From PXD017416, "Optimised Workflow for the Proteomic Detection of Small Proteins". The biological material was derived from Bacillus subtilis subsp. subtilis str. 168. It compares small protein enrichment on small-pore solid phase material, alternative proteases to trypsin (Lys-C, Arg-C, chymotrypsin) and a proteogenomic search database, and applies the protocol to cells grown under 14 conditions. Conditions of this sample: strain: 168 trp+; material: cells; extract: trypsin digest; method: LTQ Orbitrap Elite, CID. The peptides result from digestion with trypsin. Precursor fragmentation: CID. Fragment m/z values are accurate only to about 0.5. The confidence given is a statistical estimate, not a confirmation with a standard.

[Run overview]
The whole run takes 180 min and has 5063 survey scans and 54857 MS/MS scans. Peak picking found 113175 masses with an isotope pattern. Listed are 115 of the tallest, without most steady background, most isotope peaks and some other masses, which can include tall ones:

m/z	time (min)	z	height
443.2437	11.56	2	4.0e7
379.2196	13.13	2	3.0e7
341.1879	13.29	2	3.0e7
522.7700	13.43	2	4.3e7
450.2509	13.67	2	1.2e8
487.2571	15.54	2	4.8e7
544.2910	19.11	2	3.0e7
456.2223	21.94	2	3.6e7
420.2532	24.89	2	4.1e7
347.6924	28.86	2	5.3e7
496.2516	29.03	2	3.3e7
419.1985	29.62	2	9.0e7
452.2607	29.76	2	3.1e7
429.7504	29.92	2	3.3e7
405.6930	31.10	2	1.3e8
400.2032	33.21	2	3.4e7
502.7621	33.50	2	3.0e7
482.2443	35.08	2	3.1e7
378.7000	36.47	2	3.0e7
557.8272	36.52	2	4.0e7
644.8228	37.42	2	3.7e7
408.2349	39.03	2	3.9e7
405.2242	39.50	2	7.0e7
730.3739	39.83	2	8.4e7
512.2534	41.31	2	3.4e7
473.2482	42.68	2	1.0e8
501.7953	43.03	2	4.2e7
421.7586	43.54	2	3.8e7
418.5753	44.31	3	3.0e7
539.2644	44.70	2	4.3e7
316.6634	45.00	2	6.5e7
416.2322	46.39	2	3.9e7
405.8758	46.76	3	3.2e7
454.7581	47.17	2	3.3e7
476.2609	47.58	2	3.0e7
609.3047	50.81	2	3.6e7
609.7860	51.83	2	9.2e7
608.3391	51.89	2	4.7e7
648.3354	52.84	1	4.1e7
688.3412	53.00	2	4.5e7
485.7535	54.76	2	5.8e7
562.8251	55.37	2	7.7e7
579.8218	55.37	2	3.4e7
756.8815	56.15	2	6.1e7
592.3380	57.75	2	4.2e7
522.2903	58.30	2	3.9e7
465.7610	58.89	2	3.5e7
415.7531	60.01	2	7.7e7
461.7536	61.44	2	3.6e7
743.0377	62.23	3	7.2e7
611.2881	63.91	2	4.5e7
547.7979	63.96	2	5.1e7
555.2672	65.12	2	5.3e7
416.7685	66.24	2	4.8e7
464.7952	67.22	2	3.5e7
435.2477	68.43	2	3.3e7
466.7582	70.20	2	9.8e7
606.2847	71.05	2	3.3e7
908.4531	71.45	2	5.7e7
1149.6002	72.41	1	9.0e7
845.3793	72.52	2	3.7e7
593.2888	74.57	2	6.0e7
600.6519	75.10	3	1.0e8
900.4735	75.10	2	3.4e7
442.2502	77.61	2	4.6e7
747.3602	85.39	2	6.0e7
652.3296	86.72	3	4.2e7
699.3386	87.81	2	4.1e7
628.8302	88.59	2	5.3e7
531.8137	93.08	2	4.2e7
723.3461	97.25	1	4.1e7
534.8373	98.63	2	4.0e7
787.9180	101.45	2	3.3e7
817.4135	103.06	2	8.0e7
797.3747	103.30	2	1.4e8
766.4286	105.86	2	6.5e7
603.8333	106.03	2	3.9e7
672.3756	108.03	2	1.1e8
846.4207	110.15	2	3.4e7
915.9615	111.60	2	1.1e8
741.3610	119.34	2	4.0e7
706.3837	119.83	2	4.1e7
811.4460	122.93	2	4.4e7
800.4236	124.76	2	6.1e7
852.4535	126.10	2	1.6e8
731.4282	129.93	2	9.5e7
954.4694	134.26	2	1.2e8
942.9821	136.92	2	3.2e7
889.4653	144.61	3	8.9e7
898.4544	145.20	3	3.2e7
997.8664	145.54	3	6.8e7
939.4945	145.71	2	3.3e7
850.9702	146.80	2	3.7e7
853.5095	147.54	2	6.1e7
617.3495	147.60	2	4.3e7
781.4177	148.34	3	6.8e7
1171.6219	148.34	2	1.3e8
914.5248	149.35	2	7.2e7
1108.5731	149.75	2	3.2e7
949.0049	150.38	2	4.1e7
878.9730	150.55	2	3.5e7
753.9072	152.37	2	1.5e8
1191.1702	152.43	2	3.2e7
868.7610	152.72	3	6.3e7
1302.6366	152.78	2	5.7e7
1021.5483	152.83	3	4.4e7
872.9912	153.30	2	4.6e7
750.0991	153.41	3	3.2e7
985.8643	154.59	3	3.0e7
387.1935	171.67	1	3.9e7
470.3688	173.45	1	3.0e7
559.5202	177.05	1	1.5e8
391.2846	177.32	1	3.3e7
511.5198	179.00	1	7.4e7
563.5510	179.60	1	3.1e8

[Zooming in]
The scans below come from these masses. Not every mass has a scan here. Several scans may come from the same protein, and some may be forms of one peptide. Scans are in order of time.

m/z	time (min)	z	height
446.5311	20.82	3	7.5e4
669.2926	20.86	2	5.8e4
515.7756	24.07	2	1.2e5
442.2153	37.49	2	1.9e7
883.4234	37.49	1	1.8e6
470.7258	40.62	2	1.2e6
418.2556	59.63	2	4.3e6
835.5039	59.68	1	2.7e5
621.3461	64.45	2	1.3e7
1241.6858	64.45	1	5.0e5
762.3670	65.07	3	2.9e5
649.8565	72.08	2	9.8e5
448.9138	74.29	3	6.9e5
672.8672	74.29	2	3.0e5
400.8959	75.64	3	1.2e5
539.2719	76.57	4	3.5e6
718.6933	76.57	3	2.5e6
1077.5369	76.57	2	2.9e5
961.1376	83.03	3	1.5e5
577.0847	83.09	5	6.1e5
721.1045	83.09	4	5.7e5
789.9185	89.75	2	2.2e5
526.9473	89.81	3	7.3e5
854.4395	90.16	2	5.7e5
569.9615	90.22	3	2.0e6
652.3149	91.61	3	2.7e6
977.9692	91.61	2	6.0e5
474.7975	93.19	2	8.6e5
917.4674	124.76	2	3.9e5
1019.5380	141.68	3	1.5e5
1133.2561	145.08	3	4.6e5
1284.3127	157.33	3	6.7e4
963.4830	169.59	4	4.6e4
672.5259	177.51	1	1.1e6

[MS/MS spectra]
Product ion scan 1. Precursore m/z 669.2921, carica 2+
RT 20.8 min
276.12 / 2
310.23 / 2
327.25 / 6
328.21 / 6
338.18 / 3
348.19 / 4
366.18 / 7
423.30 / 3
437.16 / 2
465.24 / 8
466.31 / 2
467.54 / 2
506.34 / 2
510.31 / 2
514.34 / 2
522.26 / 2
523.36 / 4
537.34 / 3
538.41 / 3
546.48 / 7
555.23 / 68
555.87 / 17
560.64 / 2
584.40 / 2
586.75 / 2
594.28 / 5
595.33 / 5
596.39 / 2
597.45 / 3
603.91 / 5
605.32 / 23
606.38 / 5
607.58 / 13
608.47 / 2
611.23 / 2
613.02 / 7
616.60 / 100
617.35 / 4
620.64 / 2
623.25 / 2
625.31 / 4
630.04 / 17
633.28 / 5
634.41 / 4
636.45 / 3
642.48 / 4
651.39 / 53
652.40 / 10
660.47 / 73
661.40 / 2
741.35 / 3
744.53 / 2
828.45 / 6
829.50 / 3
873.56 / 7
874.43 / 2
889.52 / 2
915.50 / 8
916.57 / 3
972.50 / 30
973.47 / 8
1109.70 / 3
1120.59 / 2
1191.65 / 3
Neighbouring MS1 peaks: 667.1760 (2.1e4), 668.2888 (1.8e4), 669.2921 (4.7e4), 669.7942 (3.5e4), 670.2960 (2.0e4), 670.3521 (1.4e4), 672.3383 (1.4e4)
Suggested sequence: LDHGSSFESC[Carbamidomethyl]AK
How sure: 0.99
Other candidates: -
Peak assignments: 338.18 -> a3, 348.19 -> b3-18, 366.18 -> b3, 423.30 -> b4, 465.24 -> y4, 466.31 -> y4 M+1, 510.31 -> b5, 555.23 -> y10^2, 594.28 -> y5, 597.45 -> b6, 613.02 -> y11^2, 660.47 -> parent-18^2, 741.35 -> y6, 744.53 -> b7, 828.45 -> y7, 829.50 -> y7 M+1, 873.56 -> b8, 874.43 -> b8 M+1, 915.50 -> y8, 916.57 -> y8 M+1, 972.50 -> y9, 973.47 -> y9 M+1, 1109.70 -> y10, 1120.59 -> b10, 1191.65 -> b11

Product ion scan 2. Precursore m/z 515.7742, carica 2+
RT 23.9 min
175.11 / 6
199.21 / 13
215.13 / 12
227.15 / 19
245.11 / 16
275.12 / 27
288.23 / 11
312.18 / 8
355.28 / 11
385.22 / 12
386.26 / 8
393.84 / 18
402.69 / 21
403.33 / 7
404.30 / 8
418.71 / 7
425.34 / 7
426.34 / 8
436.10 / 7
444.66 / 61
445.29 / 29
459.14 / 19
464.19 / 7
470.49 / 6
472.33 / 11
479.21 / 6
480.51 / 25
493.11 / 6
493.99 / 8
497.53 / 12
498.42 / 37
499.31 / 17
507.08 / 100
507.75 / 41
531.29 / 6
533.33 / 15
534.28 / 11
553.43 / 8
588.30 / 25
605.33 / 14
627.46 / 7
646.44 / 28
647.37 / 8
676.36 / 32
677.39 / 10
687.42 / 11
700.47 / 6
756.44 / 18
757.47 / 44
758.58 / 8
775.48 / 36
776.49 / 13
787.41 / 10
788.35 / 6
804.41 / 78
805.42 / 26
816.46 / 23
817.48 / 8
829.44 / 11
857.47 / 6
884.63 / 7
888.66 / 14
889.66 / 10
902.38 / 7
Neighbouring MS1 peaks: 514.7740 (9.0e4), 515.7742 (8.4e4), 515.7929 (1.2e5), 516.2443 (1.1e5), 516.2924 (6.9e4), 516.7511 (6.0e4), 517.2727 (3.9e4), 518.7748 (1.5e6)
Suggested sequence: ILQAAEEEK
How sure: 0.99
Other candidates: -
Peak assignments: 199.21 -> a2, 227.15 -> b2, 355.28 -> b3, 402.69 -> y7^2, 426.34 -> b4, 479.21 -> b5-18, 497.53 -> b5, 507.08 -> parent-18^2, 507.75 -> parent-17^2, 588.30 -> y5-17, 605.33 -> y5, 676.36 -> y6, 677.39 -> y6 M+1, 787.41 -> y7-17, 788.35 -> y7-17 M+1, 804.41 -> y7, 805.42 -> y7 M+1, 884.63 -> b8

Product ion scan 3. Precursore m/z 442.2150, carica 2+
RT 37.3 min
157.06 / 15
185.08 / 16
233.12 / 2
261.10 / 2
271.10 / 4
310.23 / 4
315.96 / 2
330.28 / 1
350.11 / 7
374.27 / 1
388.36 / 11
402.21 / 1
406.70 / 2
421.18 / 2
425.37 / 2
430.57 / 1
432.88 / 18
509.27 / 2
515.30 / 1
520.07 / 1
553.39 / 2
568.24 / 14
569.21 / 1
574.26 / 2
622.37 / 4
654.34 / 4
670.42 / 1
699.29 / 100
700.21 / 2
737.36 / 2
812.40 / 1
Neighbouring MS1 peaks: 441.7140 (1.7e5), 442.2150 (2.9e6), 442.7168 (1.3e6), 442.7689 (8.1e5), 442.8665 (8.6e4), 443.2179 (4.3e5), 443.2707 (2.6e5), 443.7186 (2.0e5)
Suggested sequence: ALMEEYK
How sure: 0.98
Other candidates: -
Peak assignments: 157.06 -> a2, 185.08 -> b2, 310.23 -> y2, 350.11 -> y5^2, 432.88 -> parent-18^2, 568.24 -> y4, 569.21 -> y4 M+1, 574.26 -> b5, 699.29 -> y5, 700.21 -> y5 M+1, 737.36 -> b6

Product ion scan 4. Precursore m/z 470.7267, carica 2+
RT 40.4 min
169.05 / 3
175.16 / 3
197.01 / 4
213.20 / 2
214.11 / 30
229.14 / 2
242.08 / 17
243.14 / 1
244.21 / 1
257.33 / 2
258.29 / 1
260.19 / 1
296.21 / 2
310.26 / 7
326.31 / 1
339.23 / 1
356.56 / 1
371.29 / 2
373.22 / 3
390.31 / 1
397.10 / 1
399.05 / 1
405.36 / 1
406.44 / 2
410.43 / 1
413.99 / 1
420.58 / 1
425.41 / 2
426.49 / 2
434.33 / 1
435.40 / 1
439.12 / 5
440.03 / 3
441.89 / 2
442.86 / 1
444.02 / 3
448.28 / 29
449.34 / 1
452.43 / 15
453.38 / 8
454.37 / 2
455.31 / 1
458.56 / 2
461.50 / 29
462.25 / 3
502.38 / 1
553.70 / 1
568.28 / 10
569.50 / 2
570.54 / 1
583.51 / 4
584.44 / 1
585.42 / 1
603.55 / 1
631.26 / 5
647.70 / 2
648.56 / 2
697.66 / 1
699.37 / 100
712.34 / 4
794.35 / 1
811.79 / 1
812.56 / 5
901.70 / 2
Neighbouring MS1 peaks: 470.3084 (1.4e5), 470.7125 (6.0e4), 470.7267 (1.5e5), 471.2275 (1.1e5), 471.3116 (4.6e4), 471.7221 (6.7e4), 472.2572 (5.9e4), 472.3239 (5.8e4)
Compared with scan 3, this peptide measures about 57.02 Da heavier. Recurring here: that scan's y2, y4 and y5. Shifted by that mass: scan 3's b2 to 242.08, b5 to 631.26.
Suggested sequence: [Carbamidomethyl]-ALMEEYK
How sure: 0.80
Other candidates: -
Peak assignments: 214.11 -> a2, 242.08 -> b2, 310.26 -> y2, 373.22 -> b3, 439.12 -> y3, 461.50 -> parent-18^2, 568.28 -> y4, 631.26 -> b5, 699.37 -> y5, 812.56 -> y6

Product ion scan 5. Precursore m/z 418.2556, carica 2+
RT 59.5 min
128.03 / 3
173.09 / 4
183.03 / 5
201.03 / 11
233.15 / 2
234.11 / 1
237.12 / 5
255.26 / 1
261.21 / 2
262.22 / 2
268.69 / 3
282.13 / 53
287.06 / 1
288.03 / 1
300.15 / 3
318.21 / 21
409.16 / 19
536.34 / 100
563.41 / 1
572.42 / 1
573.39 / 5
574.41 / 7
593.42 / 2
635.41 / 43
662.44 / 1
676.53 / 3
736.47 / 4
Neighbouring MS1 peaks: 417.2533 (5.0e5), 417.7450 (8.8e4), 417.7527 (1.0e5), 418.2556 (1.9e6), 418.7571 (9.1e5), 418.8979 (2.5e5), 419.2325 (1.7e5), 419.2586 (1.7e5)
Suggested sequence: VTVPVAIH
How sure: 0.98
Other candidates: -
Peak assignments: 173.09 -> a2, 183.03 -> b2-18, 201.03 -> b2, 268.69 -> y5^2, 282.13 -> b3-18, 300.15 -> b3, 318.21 -> y6^2, 409.16 -> parent-18^2, 536.34 -> y5, 635.41 -> y6, 662.44 -> b7-18, 736.47 -> y7

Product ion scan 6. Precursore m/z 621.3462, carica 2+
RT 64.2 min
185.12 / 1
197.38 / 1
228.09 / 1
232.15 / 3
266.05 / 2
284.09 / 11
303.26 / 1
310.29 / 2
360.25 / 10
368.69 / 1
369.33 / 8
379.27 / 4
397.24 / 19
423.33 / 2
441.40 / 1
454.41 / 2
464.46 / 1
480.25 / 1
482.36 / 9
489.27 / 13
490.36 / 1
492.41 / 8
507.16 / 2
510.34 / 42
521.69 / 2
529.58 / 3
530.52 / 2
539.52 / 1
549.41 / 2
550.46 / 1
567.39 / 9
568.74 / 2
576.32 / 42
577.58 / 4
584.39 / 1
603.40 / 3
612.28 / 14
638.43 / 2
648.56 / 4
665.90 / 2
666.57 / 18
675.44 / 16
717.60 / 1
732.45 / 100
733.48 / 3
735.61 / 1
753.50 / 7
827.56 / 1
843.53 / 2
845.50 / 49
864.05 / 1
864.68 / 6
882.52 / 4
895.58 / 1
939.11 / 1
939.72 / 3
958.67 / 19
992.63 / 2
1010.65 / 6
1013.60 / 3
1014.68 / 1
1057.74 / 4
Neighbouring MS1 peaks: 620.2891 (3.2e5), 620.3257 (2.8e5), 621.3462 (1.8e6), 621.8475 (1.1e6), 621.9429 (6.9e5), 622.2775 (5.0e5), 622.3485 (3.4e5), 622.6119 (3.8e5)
Suggested sequence: SPVILGVSEGAGR
How sure: 0.99
Other candidates: -
Peak assignments: 232.15 -> y2, 266.05 -> b3-18, 284.09 -> b3, 303.26 -> y3, 360.25 -> y4, 369.33 -> a4, 379.27 -> b4-18, 397.24 -> b4, 423.33 -> y9^2, 482.36 -> a5, 489.27 -> y5, 490.36 -> y5 M+1, 492.41 -> b5-18, 510.34 -> b5, 529.58 -> y11^2, 549.41 -> b6-18, 550.46 -> b6-18 M+1, 567.39 -> b6, 576.32 -> y6, 612.28 -> parent-18^2, 638.43 -> a7, 648.56 -> b7-18, 666.57 -> b7, 675.44 -> y7, 732.45 -> y8, 733.48 -> y8 M+1, 753.50 -> b8, 845.50 -> y9, 882.52 -> b9, 958.67 -> y10, 1010.65 -> b11, 1057.74 -> y11

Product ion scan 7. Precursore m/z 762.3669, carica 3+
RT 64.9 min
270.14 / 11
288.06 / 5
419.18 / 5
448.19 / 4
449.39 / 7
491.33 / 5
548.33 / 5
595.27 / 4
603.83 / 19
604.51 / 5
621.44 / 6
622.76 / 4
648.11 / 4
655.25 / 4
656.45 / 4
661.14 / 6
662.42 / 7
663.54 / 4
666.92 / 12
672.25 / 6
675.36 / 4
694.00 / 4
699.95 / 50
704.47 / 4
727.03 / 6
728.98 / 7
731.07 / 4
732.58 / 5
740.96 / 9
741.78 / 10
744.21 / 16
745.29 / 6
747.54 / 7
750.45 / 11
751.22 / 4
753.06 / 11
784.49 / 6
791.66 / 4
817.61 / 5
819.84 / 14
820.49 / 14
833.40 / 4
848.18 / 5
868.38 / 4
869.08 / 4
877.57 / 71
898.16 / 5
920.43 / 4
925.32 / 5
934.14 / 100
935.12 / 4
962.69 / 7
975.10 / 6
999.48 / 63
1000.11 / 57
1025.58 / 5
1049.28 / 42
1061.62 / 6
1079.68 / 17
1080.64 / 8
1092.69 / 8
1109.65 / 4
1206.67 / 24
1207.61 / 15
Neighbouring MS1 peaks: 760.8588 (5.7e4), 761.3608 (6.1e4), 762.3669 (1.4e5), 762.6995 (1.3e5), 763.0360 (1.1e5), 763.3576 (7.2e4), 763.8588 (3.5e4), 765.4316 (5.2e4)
Suggested sequence: TSVMIDASHHPFEENVATTAK
How sure: 0.99
Other candidates: -
Peak assignments: 270.14 -> b3-18, 288.06 -> b3, 419.18 -> b4, 491.33 -> y5, 603.83 -> y11^2, 662.42 -> b12^2, 666.92 -> y18^3, 672.25 -> y12^2, 699.95 -> y19^3, 704.47 -> y7, 727.03 -> b13^2, 740.96 -> y13^2, 784.49 -> y14^2, 819.84 -> y15^2, 833.40 -> y8, 877.57 -> y16^2, 898.16 -> b16^2, 934.14 -> y17^2, 999.48 -> y18^2, 1049.28 -> y19^2, 1079.68 -> b10, 1080.64 -> b10 M+1, 1109.65 -> y10, 1206.67 -> y11, 1207.61 -> y11 M+1

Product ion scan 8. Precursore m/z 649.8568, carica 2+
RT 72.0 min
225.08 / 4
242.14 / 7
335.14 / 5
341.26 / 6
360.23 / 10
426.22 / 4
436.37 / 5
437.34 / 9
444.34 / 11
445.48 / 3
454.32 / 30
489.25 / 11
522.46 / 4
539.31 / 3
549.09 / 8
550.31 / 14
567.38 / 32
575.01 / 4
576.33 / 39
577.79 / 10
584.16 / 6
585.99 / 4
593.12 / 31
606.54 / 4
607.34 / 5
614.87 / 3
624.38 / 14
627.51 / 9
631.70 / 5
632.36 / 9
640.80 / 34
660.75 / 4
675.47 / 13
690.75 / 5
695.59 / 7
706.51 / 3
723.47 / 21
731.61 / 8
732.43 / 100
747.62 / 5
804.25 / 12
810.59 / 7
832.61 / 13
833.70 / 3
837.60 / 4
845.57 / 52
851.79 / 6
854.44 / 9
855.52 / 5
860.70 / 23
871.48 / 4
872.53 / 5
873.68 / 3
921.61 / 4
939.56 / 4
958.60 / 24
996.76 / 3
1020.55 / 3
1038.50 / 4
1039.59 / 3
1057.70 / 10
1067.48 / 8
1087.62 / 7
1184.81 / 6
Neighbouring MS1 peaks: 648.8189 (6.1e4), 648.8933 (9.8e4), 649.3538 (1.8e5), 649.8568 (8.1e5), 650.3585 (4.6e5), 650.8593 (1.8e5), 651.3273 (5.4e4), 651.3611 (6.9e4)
Against scan 6, the neutral mass is about 57.02 Da heavier. The peaks in common include scan 6's y4, y5, y6, y7, y8, y9, y10 and y11. Shifted by that mass: scan 6's b3 to 341.26, b4 to 454.32, b5 to 567.38, b6 to 624.38, b7 to 723.47.
Suggested sequence: [Carbamidomethyl]-SPVILGVSEGAGR
How sure: 0.75
Other candidates: -
Peak assignments: 242.14 -> b2, 341.26 -> b3, 360.23 -> y4, 436.37 -> b4-18, 454.32 -> b4, 489.25 -> y5, 539.31 -> a5, 567.38 -> b5, 576.33 -> y6, 577.79 -> y12^2, 606.54 -> b6-18, 624.38 -> b6, 640.80 -> parent-18^2, 675.47 -> y7, 723.47 -> b7, 732.43 -> y8, 810.59 -> b8, 845.57 -> y9, 921.61 -> b9-18, 939.56 -> b9, 958.60 -> y10, 1057.70 -> y11, 1067.48 -> b11

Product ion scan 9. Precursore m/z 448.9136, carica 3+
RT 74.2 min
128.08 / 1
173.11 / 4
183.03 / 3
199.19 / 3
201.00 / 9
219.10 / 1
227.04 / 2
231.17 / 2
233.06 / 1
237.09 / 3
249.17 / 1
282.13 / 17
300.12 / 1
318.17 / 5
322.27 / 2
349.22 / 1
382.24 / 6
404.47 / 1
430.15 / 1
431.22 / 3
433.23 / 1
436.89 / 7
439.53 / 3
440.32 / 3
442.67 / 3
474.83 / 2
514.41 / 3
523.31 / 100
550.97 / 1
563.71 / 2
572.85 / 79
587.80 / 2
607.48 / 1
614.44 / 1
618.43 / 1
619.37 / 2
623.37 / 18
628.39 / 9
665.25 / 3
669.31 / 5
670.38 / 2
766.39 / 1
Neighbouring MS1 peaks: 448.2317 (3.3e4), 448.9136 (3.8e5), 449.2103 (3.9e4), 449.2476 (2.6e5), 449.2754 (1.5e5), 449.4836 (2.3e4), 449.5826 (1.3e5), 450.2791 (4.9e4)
Suggested sequence: VTVPVAIHLDHGS
How sure: 0.99
Other candidates: -
Peak assignments: 173.11 -> a2, 183.03 -> b2-18, 201.00 -> b2, 282.13 -> b3-18 or y3-18, 523.31 -> y10^2 or b10^2, 572.85 -> y11^2, 623.37 -> y12^2, 665.25 -> y6

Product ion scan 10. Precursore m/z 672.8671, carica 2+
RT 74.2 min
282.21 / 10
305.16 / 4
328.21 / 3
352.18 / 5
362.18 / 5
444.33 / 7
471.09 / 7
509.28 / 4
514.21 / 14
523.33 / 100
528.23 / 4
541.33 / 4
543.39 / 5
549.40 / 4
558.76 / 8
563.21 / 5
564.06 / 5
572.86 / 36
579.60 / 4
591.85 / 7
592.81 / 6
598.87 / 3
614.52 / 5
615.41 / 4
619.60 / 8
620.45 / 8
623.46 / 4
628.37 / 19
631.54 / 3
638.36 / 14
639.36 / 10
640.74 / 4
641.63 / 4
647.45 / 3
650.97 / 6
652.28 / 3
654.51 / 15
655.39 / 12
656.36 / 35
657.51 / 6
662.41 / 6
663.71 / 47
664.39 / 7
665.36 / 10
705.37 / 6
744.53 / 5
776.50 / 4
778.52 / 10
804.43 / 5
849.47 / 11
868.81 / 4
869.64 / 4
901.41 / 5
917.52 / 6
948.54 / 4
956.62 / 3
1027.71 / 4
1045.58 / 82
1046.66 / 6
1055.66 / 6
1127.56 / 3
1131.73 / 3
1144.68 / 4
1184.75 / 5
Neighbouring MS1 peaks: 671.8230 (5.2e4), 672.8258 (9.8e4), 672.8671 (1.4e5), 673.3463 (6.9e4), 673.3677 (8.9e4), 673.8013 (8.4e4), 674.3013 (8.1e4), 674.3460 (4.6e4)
The same neutral mass as scan 9, in a different charge state and at about the same time. The peaks in common include that scan's y6, y11^2 and y12^2.
Suggested sequence: VTVPVAIHLDHGS
How sure: 0.99
Other candidates: -
Peak assignments: 282.21 -> b3-18 or y3-18, 523.33 -> y10^2 or b10^2, 528.23 -> y5, 549.40 -> b6-18, 572.86 -> y11^2, 620.45 -> b12^2, 623.46 -> y12^2, 662.41 -> b7-18, 663.71 -> parent-18^2, 665.36 -> y6, 778.52 -> y7, 849.47 -> y8, 948.54 -> y9, 1045.58 -> y10, 1046.66 -> y10 M+1, 1144.68 -> y11

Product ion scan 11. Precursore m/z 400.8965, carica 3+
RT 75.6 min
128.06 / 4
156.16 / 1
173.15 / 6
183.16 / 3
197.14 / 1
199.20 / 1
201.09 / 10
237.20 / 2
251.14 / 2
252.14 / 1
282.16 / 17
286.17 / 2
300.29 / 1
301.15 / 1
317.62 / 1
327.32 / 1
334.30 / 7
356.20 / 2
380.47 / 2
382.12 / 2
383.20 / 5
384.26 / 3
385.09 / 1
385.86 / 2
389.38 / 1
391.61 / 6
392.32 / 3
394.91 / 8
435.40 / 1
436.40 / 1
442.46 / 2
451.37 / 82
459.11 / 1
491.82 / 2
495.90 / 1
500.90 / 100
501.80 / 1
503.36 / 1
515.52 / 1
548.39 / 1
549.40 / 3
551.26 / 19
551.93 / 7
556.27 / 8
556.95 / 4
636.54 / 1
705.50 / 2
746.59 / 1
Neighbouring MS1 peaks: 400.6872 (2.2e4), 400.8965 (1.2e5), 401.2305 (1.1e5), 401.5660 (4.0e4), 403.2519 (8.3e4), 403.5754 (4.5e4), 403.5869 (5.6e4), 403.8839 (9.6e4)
Relative to scan 9, this peptide measures about 144.05 Da lighter. Shared peaks include that scan's b2. Shifted by that mass, divided by the ion's charge: that scan's y11^2 to 500.90 (y9^2 here), y12^2 to 551.26 (y10^2 here).
Suggested sequence: VTVPVAIHLDH
How sure: 0.99
Other candidates: -
Peak assignments: 173.15 -> a2, 183.16 -> b2-18, 201.09 -> b2, 282.16 -> b3-18, 334.30 -> y9^3, 394.91 -> parent-18^3, 451.37 -> y8^2, 500.90 -> y9^2, 549.40 -> b6-18, 551.26 -> y10^2

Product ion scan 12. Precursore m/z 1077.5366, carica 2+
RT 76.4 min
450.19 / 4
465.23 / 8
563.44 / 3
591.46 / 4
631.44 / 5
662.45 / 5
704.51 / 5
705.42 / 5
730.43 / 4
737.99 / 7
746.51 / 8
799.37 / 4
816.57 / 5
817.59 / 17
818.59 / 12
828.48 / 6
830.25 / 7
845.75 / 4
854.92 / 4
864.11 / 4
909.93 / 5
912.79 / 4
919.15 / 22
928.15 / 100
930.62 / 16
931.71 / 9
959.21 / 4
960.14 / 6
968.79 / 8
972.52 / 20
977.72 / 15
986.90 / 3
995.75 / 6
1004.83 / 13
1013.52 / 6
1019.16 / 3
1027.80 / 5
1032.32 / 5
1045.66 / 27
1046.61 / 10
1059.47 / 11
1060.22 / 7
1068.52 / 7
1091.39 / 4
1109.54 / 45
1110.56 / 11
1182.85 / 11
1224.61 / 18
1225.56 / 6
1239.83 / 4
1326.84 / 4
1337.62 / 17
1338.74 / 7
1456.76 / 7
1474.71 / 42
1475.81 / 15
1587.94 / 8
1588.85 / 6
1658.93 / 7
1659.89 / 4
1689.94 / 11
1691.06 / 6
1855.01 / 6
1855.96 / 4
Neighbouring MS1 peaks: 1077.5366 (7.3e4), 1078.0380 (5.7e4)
Relative to scan 10, this peptide measures about 809.34 Da heavier. Shifted by that mass, divided by the ion's charge: scan 10's y5 to 1337.62 (y12 here), y6 to 1474.71 (y13 here), y8 to 1658.93 (y15 here), y10 to 1855.01 (y17 here), y11^2 to 977.72 (y18^2 here).
Suggested sequence: VTVPVAIHLDHGSSFESC[Carbamidomethyl]AK
How sure: 0.99
Other candidates: -
Peak assignments: 465.23 -> y4, 662.45 -> b7-18, 737.99 -> y13^2, 817.59 -> b8, 818.59 -> b8 M+1, 828.48 -> y7, 919.15 -> y17-18^2, 928.15 -> y17^2, 930.62 -> b9, 931.71 -> b9 M+1, 972.52 -> y9, 977.72 -> y18^2, 1004.83 -> b19^2, 1027.80 -> b10-18, 1045.66 -> b10, 1046.61 -> b10 M+1, 1068.52 -> parent-18^2, 1109.54 -> y10, 1110.56 -> y10 M+1, 1182.85 -> b11, 1224.61 -> y11, 1225.56 -> y11 M+1, 1239.83 -> b12, 1326.84 -> b13, 1337.62 -> y12, 1338.74 -> y12 M+1, 1456.76 -> y13-18, 1474.71 -> y13, 1475.81 -> y13 M+1, 1658.93 -> y15, 1659.89 -> y15 M+1, 1689.94 -> b16, 1691.06 -> b16 M+1, 1855.01 -> y17, 1855.96 -> y17 M+1

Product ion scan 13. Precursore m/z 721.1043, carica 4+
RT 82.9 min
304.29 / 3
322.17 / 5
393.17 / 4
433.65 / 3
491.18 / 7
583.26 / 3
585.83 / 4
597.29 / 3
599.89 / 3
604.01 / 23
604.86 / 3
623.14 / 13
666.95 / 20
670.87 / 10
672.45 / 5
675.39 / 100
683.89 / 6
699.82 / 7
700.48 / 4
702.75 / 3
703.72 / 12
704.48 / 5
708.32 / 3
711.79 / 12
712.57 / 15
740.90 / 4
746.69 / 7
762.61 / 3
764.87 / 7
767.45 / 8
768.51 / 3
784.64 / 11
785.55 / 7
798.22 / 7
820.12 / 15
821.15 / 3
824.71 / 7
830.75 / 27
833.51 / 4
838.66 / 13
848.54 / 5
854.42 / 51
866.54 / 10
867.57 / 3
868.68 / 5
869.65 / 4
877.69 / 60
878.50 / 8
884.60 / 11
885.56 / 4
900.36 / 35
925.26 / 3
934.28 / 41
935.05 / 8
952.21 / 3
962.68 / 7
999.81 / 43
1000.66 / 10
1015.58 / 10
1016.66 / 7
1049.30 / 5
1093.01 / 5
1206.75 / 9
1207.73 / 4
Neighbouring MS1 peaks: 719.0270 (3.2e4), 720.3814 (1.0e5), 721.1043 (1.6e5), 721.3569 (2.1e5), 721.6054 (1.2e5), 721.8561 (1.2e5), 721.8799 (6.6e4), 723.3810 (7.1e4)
Relative to scan 7, this peptide measures about 596.31 Da heavier. Shared peaks include that scan's y13^2, y14^2, y15^2, y16^2, y17^2, y18^2, y18^3 and y19^2. Moved by the same mass: that scan's b3 to 884.60 (b9 here), b4 to 1015.58 (b10 here).
Suggested sequence: AIHAGFTSVMIDASHHPFEENVATTAK
How sure: 0.99
Other candidates: -
Peak assignments: 304.29 -> b3-18, 322.17 -> b3, 597.29 -> b6, 604.01 -> y11^2, 666.95 -> y18^3, 740.90 -> y13^2, 767.45 -> b8-18, 768.51 -> b8-18 M+1, 784.64 -> y14^2, 820.12 -> y15^2, 830.75 -> y23^3, 833.51 -> y8, 838.66 -> b16^2, 854.42 -> y24^3, 866.54 -> b9-18, 867.57 -> b9-18 M+1, 877.69 -> y16^2, 884.60 -> b9, 885.56 -> b9 M+1, 934.28 -> y17^2, 962.68 -> y9, 999.81 -> y18^2, 1015.58 -> b10, 1016.66 -> b10 M+1, 1049.30 -> y19^2, 1206.75 -> y11, 1207.73 -> y11 M+1

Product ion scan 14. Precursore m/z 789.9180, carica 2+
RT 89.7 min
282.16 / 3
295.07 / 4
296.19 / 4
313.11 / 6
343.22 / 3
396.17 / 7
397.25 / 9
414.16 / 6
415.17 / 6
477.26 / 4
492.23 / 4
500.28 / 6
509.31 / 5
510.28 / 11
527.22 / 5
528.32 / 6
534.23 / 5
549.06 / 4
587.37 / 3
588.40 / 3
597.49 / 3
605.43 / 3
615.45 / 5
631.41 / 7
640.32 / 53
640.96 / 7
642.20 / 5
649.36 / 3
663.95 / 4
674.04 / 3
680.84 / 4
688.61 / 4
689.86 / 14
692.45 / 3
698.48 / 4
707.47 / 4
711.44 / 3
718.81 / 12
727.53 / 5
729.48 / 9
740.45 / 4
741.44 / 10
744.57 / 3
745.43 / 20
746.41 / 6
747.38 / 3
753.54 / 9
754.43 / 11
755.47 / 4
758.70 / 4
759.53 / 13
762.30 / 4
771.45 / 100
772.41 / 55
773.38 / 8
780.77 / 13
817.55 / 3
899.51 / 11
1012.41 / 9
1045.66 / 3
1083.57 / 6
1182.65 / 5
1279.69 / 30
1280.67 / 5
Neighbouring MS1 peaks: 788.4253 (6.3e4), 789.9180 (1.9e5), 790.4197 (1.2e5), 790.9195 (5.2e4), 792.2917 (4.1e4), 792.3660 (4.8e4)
Against scan 10, this peptide measures about 234.10 Da heavier. Shifted by that mass: that scan's y5 to 762.30 (y7 here), y6 to 899.51 (y8 here), y7 to 1012.41 (y9 here), y8 to 1083.57 (y10 here), y10 to 1279.69 (y12 here).
Suggested sequence: VTVPVAIHLDHGSSF
How sure: 0.99
Other candidates: -
Peak assignments: 282.16 -> b3-18, 397.25 -> y4 or b4, 534.23 -> y5, 640.32 -> y12^2, 649.36 -> y6, 689.86 -> y13^2, 740.45 -> y14^2, 762.30 -> y7, 780.77 -> parent-18^2, 817.55 -> b8, 899.51 -> y8, 1012.41 -> y9, 1045.66 -> b10, 1083.57 -> y10, 1279.69 -> y12, 1280.67 -> y12 M+1

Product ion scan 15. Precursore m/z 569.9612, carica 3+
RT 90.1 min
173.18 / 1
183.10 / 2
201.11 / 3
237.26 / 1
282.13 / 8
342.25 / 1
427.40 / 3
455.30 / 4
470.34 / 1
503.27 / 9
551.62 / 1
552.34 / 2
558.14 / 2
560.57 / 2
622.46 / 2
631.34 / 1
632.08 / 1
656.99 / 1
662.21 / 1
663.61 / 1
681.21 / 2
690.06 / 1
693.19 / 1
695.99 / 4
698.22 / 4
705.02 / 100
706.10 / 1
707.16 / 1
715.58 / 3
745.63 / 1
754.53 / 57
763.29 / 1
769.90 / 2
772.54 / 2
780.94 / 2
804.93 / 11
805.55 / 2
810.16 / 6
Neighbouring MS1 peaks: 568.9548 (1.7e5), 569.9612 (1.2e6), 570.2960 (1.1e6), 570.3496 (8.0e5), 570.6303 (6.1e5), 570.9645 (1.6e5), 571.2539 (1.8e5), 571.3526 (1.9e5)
Relative to scan 14, the neutral mass is about 129.04 Da heavier. Shifted by that mass, divided by the ion's charge: scan 14's y12^2 to 705.02 (y13^2 here), y13^2 to 754.53 (y14^2 here), y14^2 to 804.93 (y15^2 here).
Suggested sequence: VTVPVAIHLDHGSSFE
How sure: 0.90
Other candidates: -
Peak assignments: 201.11 -> b2, 282.13 -> b3-18, 503.27 -> y14^3, 695.99 -> y13-18^2, 705.02 -> y13^2, 754.53 -> y14^2, 780.94 -> b15^2, 804.93 -> y15^2

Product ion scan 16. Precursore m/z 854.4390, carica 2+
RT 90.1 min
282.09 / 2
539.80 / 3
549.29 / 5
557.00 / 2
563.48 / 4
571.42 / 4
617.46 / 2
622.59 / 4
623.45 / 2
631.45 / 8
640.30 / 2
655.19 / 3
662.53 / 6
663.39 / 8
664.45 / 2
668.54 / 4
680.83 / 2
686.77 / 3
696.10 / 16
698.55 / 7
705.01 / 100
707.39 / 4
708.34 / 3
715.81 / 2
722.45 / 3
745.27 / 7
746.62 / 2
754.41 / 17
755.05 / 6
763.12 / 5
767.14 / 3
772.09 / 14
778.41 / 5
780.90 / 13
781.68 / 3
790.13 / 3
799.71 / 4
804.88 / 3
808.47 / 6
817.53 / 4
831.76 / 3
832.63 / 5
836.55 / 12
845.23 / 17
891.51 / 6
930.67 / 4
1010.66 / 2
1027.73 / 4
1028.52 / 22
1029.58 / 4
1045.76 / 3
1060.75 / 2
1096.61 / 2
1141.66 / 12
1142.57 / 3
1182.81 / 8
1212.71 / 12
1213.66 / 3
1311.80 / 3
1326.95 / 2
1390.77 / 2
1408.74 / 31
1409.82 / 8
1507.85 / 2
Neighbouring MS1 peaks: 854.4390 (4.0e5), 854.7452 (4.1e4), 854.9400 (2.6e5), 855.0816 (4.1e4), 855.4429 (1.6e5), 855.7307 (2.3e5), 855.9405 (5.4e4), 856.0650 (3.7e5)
The same neutral mass as scan 15, at another charge and at about the same time. Shared peaks include that scan's b15^2, y13^2 and y14^2.
Suggested sequence: VTVPVAIHLDHGSSFE
How sure: 0.99
Other candidates: -
Peak assignments: 571.42 -> y10^2, 662.53 -> b7-18, 663.39 -> y6, 664.45 -> y6 M+1, 696.10 -> y13-18^2, 705.01 -> y13^2, 754.41 -> y14^2, 772.09 -> b15-18^2, 778.41 -> y7, 780.90 -> b15^2, 799.71 -> b8-18, 817.53 -> b8, 845.23 -> parent-18^2, 891.51 -> y8, 930.67 -> b9, 1027.73 -> b10-18, 1028.52 -> y9, 1029.58 -> y9 M+1, 1045.76 -> b10, 1141.66 -> y10, 1142.57 -> y10 M+1, 1182.81 -> b11, 1212.71 -> y11, 1213.66 -> y11 M+1, 1311.80 -> y12, 1326.95 -> b13, 1390.77 -> y13-18, 1408.74 -> y13, 1409.82 -> y13 M+1, 1507.85 -> y14

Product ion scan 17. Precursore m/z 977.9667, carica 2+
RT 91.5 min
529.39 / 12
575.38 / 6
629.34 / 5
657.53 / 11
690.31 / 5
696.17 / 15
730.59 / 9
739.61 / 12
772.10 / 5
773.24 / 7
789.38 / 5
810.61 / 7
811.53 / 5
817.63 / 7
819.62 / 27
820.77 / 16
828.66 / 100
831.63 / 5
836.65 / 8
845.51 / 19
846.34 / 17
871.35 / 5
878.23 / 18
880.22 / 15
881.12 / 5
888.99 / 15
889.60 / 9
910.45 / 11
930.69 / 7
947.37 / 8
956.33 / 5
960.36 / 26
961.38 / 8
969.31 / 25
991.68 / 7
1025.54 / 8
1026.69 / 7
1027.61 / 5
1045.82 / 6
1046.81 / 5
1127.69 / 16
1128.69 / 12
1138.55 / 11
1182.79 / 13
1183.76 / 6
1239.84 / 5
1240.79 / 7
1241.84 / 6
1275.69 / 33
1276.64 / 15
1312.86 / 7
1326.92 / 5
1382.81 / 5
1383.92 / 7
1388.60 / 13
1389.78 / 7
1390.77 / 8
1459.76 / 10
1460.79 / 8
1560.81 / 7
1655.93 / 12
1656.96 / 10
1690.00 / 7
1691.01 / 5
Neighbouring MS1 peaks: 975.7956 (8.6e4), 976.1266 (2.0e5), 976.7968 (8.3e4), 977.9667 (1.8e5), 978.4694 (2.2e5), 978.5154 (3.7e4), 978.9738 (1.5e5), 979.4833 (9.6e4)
Relative to scan 12, the neutral mass is about 199.14 Da lighter. Shared peaks include that scan's b8, b9, b10, b11, b12, b13 and b16. Shifted by that mass: scan 12's y7 to 629.34 (y5 here), y9 to 773.24 (y7 here), y10 to 910.45 (y8 here), y11 to 1025.54 (y9 here), y12 to 1138.55 (y10 here).
Suggested sequence: VTVPVAIHLDHGSSFESC[Carbamidomethyl]
How sure: 0.99
Other candidates: -
Peak assignments: 629.34 -> y5, 730.59 -> y13^2, 773.24 -> y7, 817.63 -> b8, 819.62 -> y15-18^2, 828.66 -> y15^2, 845.51 -> b16^2, 878.23 -> y16^2, 910.45 -> y8, 930.69 -> b9, 969.31 -> parent-18^2, 1025.54 -> y9, 1045.82 -> b10, 1046.81 -> b10 M+1, 1138.55 -> y10, 1182.79 -> b11, 1183.76 -> b11 M+1, 1239.84 -> b12, 1275.69 -> y11, 1276.64 -> y11 M+1, 1326.92 -> b13, 1388.60 -> y12, 1389.78 -> y12 M+1, 1459.76 -> y13, 1460.79 -> y13 M+1, 1560.81 -> b15, 1655.93 -> y15, 1656.96 -> y15 M+1, 1690.00 -> b16, 1691.01 -> b16 M+1

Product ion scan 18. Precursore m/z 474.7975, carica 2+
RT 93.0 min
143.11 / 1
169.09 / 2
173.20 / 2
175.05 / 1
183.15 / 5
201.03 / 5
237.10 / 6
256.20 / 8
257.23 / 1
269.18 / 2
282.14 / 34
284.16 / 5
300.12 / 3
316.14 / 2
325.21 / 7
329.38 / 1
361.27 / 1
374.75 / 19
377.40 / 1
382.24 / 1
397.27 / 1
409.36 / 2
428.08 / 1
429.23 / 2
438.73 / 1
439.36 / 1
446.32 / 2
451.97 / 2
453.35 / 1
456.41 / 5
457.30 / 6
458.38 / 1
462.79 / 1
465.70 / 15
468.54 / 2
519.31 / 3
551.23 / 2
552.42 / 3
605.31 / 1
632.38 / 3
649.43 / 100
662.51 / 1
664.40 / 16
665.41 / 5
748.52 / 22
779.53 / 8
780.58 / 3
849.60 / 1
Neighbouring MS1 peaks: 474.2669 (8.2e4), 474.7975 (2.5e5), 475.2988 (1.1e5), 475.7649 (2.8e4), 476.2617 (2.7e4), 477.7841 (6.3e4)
Relative to scan 5, the neutral mass is about 113.08 Da heavier. Shared peaks include that scan's b2 and b3. Shifted by that mass, divided by the ion's charge: scan 5's y5 to 649.43 (y6 here), y5^2 to 325.21 (y6^2 here), y6 to 748.52 (y7 here), y6^2 to 374.75 (y7^2 here).
Suggested sequence: VTVPVAIHL
How sure: 0.99
Other candidates: -
Peak assignments: 183.15 -> b2-18, 201.03 -> b2, 269.18 -> y2, 282.14 -> b3-18, 300.12 -> b3, 325.21 -> y6^2, 374.75 -> y7^2, 465.70 -> parent-18^2, 552.42 -> y5, 649.43 -> y6, 748.52 -> y7

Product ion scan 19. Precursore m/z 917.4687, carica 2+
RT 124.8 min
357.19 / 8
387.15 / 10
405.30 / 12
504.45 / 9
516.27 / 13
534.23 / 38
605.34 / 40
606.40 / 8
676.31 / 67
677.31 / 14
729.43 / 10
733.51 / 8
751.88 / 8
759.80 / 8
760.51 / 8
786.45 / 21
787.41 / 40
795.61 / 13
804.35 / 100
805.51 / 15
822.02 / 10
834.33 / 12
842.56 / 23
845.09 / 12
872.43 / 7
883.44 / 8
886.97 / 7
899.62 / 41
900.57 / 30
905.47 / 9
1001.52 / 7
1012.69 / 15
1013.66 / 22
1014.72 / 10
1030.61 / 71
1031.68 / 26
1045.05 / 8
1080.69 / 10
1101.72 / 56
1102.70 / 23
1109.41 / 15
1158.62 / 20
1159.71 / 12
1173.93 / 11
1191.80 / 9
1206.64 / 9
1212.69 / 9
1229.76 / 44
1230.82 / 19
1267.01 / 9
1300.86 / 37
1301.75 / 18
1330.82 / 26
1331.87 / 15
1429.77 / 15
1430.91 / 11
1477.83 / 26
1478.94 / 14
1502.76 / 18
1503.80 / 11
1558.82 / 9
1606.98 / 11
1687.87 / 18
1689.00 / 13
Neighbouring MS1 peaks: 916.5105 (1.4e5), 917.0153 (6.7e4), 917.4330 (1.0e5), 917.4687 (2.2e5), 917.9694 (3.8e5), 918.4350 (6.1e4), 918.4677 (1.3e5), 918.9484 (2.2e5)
Compared with scan 2, this peptide measures about 803.39 Da heavier. The peaks in common include scan 2's y6. Moved by the same mass: that scan's b3 to 1158.62 (b10 here), b5 to 1300.86 (b12 here), b8 to 1687.87 (b15 here).
Suggested sequence: NLEFTQAILQAAEEEK
How sure: 0.99
Other candidates: -
Peak assignments: 357.19 -> b3, 387.15 -> y3-18, 405.30 -> y3, 504.45 -> b4, 516.27 -> y4-18 or y9^2, 534.23 -> y4, 605.34 -> y5 or b5, 676.31 -> y6, 677.31 -> y6 M+1, 733.51 -> b6, 786.45 -> b7-18 or y7-18, 787.41 -> b7-17 or y7-17, 804.35 -> y7 or b7, 899.62 -> b8-18, 900.57 -> b8-18 M+1, 1012.69 -> b9-18 or y9-18, 1013.66 -> b9-17 or y9-17, 1030.61 -> y9, 1031.68 -> y9 M+1, 1101.72 -> y10, 1102.70 -> y10 M+1, 1158.62 -> b10, 1159.71 -> b10 M+1, 1212.69 -> b11-17 or y11-17, 1229.76 -> y11, 1230.82 -> y11 M+1, 1300.86 -> b12, 1301.75 -> b12 M+1, 1330.82 -> y12, 1331.87 -> y12 M+1, 1429.77 -> b13, 1430.91 -> b13 M+1, 1477.83 -> y13, 1478.94 -> y13 M+1, 1558.82 -> b14, 1606.98 -> y14, 1687.87 -> b15, 1689.00 -> b15 M+1

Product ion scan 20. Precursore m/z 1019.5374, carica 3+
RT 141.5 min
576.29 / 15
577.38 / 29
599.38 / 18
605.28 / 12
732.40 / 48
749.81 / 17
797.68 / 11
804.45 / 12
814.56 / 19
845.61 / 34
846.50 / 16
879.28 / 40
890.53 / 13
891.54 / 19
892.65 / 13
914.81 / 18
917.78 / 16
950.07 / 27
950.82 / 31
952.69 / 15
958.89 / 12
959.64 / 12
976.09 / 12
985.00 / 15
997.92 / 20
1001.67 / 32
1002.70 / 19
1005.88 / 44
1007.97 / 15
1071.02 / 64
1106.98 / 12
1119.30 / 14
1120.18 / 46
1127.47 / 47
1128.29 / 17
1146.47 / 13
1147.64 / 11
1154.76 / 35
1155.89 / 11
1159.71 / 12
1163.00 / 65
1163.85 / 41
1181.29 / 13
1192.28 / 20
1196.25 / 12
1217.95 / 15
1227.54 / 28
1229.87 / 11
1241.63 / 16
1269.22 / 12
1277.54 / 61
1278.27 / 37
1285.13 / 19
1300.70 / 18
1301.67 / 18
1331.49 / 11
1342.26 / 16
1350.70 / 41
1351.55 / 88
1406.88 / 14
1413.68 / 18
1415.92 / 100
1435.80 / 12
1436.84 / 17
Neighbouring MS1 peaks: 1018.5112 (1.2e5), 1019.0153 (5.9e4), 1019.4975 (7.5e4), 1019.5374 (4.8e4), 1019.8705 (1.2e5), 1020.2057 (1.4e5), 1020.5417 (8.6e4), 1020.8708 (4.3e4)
Relative to scan 6, the neutral mass is about 1814.91 Da heavier. Recurring here: scan 6's y6, y8 and y9.
Suggested sequence: NLEFTQAILQAAEEEKSPVILGVSEGAGR
How sure: 0.99
Other candidates: -
Peak assignments: 576.29 -> y6, 605.28 -> b5, 732.40 -> y8, 804.45 -> b7, 814.56 -> y16^2, 845.61 -> y9, 846.50 -> y9 M+1, 879.28 -> y17^2, 914.81 -> y18^2, 950.07 -> y19^2, 1071.02 -> y21^2, 1106.98 -> b20^2, 1127.47 -> y22^2, 1154.76 -> y12, 1155.89 -> y12 M+1, 1163.00 -> y23^2 or b21^2, 1229.87 -> b11, 1241.63 -> y13 or b23^2, 1277.54 -> y25^2, 1285.13 -> b24^2, 1300.70 -> b12, 1301.67 -> b12 M+1, 1350.70 -> y26^2, 1413.68 -> b27^2

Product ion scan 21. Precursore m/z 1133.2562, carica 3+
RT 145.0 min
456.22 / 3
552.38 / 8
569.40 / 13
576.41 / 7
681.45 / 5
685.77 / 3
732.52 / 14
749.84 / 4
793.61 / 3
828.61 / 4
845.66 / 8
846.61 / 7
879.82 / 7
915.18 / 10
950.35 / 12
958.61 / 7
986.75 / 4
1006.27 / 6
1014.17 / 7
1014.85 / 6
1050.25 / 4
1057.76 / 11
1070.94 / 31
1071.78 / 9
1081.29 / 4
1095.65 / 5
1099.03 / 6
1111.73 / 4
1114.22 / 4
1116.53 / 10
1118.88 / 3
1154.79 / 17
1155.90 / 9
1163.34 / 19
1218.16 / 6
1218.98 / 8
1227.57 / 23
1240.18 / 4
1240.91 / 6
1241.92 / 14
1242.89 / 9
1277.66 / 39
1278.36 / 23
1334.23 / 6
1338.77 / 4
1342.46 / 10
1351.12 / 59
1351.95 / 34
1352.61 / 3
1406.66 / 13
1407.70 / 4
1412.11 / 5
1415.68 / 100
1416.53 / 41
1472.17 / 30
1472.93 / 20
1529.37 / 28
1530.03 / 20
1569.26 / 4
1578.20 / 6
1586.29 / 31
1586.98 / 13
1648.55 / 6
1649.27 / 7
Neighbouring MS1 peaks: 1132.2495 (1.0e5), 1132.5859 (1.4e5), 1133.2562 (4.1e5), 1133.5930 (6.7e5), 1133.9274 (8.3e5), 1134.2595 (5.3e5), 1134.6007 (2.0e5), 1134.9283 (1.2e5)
Against scan 20, the neutral mass is about 341.16 Da heavier. Recurring here: that scan's y6, y8, y9, y12, y19^2, y21^2 and y26^2.
Suggested sequence: NLNNLEFTQAILQAAEEEKSPVILGVSEGAGR
How sure: 0.99
Other candidates: -
Peak assignments: 456.22 -> b4, 552.38 -> b5-17, 569.40 -> b5, 576.41 -> y6, 681.45 -> b6-17, 685.77 -> y14^2, 732.52 -> y8, 845.66 -> y9, 950.35 -> y19^2, 958.61 -> y10, 1014.17 -> y20^2, 1057.76 -> y11, 1070.94 -> y21^2, 1154.79 -> y12, 1155.90 -> y12 M+1, 1241.92 -> y13, 1242.89 -> y13 M+1, 1277.66 -> y25^2 or b23^2, 1351.12 -> y26^2, 1412.11 -> b26^2, 1415.68 -> y27^2, 1472.17 -> y28^2, 1586.29 -> y30^2

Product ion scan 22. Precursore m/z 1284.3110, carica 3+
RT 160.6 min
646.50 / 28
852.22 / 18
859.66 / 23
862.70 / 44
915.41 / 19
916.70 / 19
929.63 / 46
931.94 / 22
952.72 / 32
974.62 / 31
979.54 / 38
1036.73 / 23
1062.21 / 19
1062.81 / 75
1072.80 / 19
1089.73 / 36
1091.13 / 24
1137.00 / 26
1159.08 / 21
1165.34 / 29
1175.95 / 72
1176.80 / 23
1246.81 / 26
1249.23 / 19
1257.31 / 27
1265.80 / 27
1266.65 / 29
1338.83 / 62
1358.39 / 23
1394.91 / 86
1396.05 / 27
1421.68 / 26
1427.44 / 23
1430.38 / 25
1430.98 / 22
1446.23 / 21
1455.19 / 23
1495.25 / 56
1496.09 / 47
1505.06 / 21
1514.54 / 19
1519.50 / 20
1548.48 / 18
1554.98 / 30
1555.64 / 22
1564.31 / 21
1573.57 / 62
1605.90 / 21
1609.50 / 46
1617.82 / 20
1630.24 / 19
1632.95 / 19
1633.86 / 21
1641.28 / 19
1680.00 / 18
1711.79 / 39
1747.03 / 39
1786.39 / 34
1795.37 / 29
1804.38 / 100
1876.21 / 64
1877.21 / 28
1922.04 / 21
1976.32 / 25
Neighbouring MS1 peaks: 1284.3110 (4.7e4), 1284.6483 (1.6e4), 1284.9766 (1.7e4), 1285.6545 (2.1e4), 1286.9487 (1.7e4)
Suggested sequence: VVELAHFHGVSVEAELGTVGGQ[Deamidated]EDDVIAEGVIYADPK
How sure: 0.40
Other candidates: VVELAHFHGVSVEAELGTVGGQEDDVIAEGVIYADPK via the M+1 peak (0.25)
A deamidated peptide is hard to tell from a heavier isotope of the unmodified one.
Peak assignments (first sequence): 859.66 -> b16^2, 862.70 -> y8, 1062.81 -> y10, 1089.73 -> b10, 1165.34 -> b23-18^2 or b34^3, 1175.95 -> y11, 1430.98 -> b28^2, 1495.25 -> b29^2, 1505.06 -> y14, 1519.50 -> y30-18^2, 1573.57 -> b31^2, 1630.24 -> b32^2, 1633.86 -> y15, 1711.79 -> b33^2, 1747.03 -> b34^2, 1804.38 -> b35^2, 1876.21 -> b18, 1976.32 -> y19

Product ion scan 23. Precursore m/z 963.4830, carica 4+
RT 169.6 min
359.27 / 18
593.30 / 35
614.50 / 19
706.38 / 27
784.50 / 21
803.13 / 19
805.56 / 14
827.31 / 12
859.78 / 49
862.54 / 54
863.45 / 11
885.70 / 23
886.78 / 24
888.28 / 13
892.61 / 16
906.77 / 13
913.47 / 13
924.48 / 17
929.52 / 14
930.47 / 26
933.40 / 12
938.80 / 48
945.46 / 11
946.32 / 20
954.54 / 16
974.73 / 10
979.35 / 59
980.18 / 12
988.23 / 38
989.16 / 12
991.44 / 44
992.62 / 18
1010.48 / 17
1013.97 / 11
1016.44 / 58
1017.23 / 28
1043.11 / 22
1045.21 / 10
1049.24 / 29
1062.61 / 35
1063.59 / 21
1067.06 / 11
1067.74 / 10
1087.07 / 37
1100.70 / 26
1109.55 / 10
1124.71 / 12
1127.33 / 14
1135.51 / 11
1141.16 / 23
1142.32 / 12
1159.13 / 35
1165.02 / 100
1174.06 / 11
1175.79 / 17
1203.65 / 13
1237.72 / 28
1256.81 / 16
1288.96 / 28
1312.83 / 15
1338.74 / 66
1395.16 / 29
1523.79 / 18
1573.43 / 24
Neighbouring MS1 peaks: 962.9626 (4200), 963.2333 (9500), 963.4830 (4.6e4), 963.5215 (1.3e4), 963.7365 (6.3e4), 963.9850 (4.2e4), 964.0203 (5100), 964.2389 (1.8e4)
Suggested sequence: VVELAHFHGVSVEAELGTVGGQ[Deamidated]EDDVIAEGVIYADPK
How sure: 0.65
Other candidates: -
Peak assignments: 359.27 -> y3, 593.30 -> y5, 706.38 -> y6, 803.13 -> b15^2, 805.56 -> y7, 859.78 -> b16^2 or b25^3, 862.54 -> y8, 863.45 -> y8 M+1, 888.28 -> b17^2, 929.52 -> b18-18^2, 933.40 -> b8, 938.80 -> b18^2 or y18^2, 979.35 -> b19-18^2 or y19-18^2, 988.23 -> b19^2, 991.44 -> y9, 992.62 -> y9 M+1, 1016.44 -> b20^2 or b30^3, 1045.21 -> b21^2, 1062.61 -> y10, 1063.59 -> y10 M+1, 1067.74 -> y21^2, 1087.07 -> b32^3, 1100.70 -> b22-18^2, 1109.55 -> b22^2, 1165.02 -> b34^3 or b23-18^2, 1174.06 -> b23^2, 1175.79 -> y11, 1288.96 -> y25^2 or b25^2, 1395.16 -> b27^2, 1523.79 -> b30^2, 1573.43 -> b31^2

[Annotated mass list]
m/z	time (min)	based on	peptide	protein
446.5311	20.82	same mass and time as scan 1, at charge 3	LDHGSSFESC[Carbamidomethyl]AK	fbaA
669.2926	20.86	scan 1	LDHGSSFESC[Carbamidomethyl]AK	fbaA
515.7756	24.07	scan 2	ILQAAEEEK	fbaA
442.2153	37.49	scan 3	ALMEEYK	fbaA
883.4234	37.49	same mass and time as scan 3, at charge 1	ALMEEYK	fbaA
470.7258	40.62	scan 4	[Carbamidomethyl]-ALMEEYK (uncertain)	fbaA, if the peptide is right
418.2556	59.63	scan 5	VTVPVAIH	fbaA
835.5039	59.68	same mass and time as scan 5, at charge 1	VTVPVAIH	fbaA
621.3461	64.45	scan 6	SPVILGVSEGAGR	fbaA
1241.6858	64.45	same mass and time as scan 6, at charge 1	SPVILGVSEGAGR	fbaA
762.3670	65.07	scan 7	TSVMIDASHHPFEENVATTAK	fbaA
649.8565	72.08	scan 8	[Carbamidomethyl]-SPVILGVSEGAGR (uncertain)	fbaA, if the peptide is right
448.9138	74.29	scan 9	VTVPVAIHLDHGS	fbaA
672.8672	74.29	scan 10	VTVPVAIHLDHGS	fbaA
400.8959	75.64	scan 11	VTVPVAIHLDH	fbaA
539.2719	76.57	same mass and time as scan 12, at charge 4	VTVPVAIHLDHGSSFESC[Carbamidomethyl]AK	fbaA
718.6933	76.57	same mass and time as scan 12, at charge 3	VTVPVAIHLDHGSSFESC[Carbamidomethyl]AK	fbaA
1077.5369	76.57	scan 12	VTVPVAIHLDHGSSFESC[Carbamidomethyl]AK	fbaA
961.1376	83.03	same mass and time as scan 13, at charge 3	AIHAGFTSVMIDASHHPFEENVATTAK	fbaA
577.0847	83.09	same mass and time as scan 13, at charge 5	AIHAGFTSVMIDASHHPFEENVATTAK	fbaA
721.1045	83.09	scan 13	AIHAGFTSVMIDASHHPFEENVATTAK	fbaA
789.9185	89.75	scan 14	VTVPVAIHLDHGSSF	fbaA
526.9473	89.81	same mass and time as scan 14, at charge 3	VTVPVAIHLDHGSSF	fbaA
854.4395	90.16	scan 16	VTVPVAIHLDHGSSFE	fbaA
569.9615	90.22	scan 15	VTVPVAIHLDHGSSFE	fbaA
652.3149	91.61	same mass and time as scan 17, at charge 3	VTVPVAIHLDHGSSFESC[Carbamidomethyl]	fbaA
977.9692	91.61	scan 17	VTVPVAIHLDHGSSFESC[Carbamidomethyl]	fbaA
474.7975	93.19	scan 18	VTVPVAIHL	fbaA
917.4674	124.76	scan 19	NLEFTQAILQAAEEEK	fbaA
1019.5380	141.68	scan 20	NLEFTQAILQAAEEEKSPVILGVSEGAGR	fbaA
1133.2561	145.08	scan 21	NLNNLEFTQAILQAAEEEKSPVILGVSEGAGR	fbaA
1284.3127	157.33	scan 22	VVELAHFHGVSVEAELGTVGGQ[Deamidated]EDDVIAEGVIYADPK (only a guess)	fbaA, if the peptide is right
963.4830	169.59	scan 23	VVELAHFHGVSVEAELGTVGGQ[Deamidated]EDDVIAEGVIYADPK (uncertain)	fbaA, if the peptide is right
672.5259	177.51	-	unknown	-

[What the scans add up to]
- Scans 1, 2, 3, 5, 6, 7, 9, 10, 11, 12, 13, 14, 15, 16, 17, 18, 19, 20 and 21: 17 peptides of Probable fructose-bisphosphate aldolase (fbaA, P13243). These scans cover residues 24-55 and 69-122 of its 285 residues. Scans 4, 8, 22 and 23 may belong here too.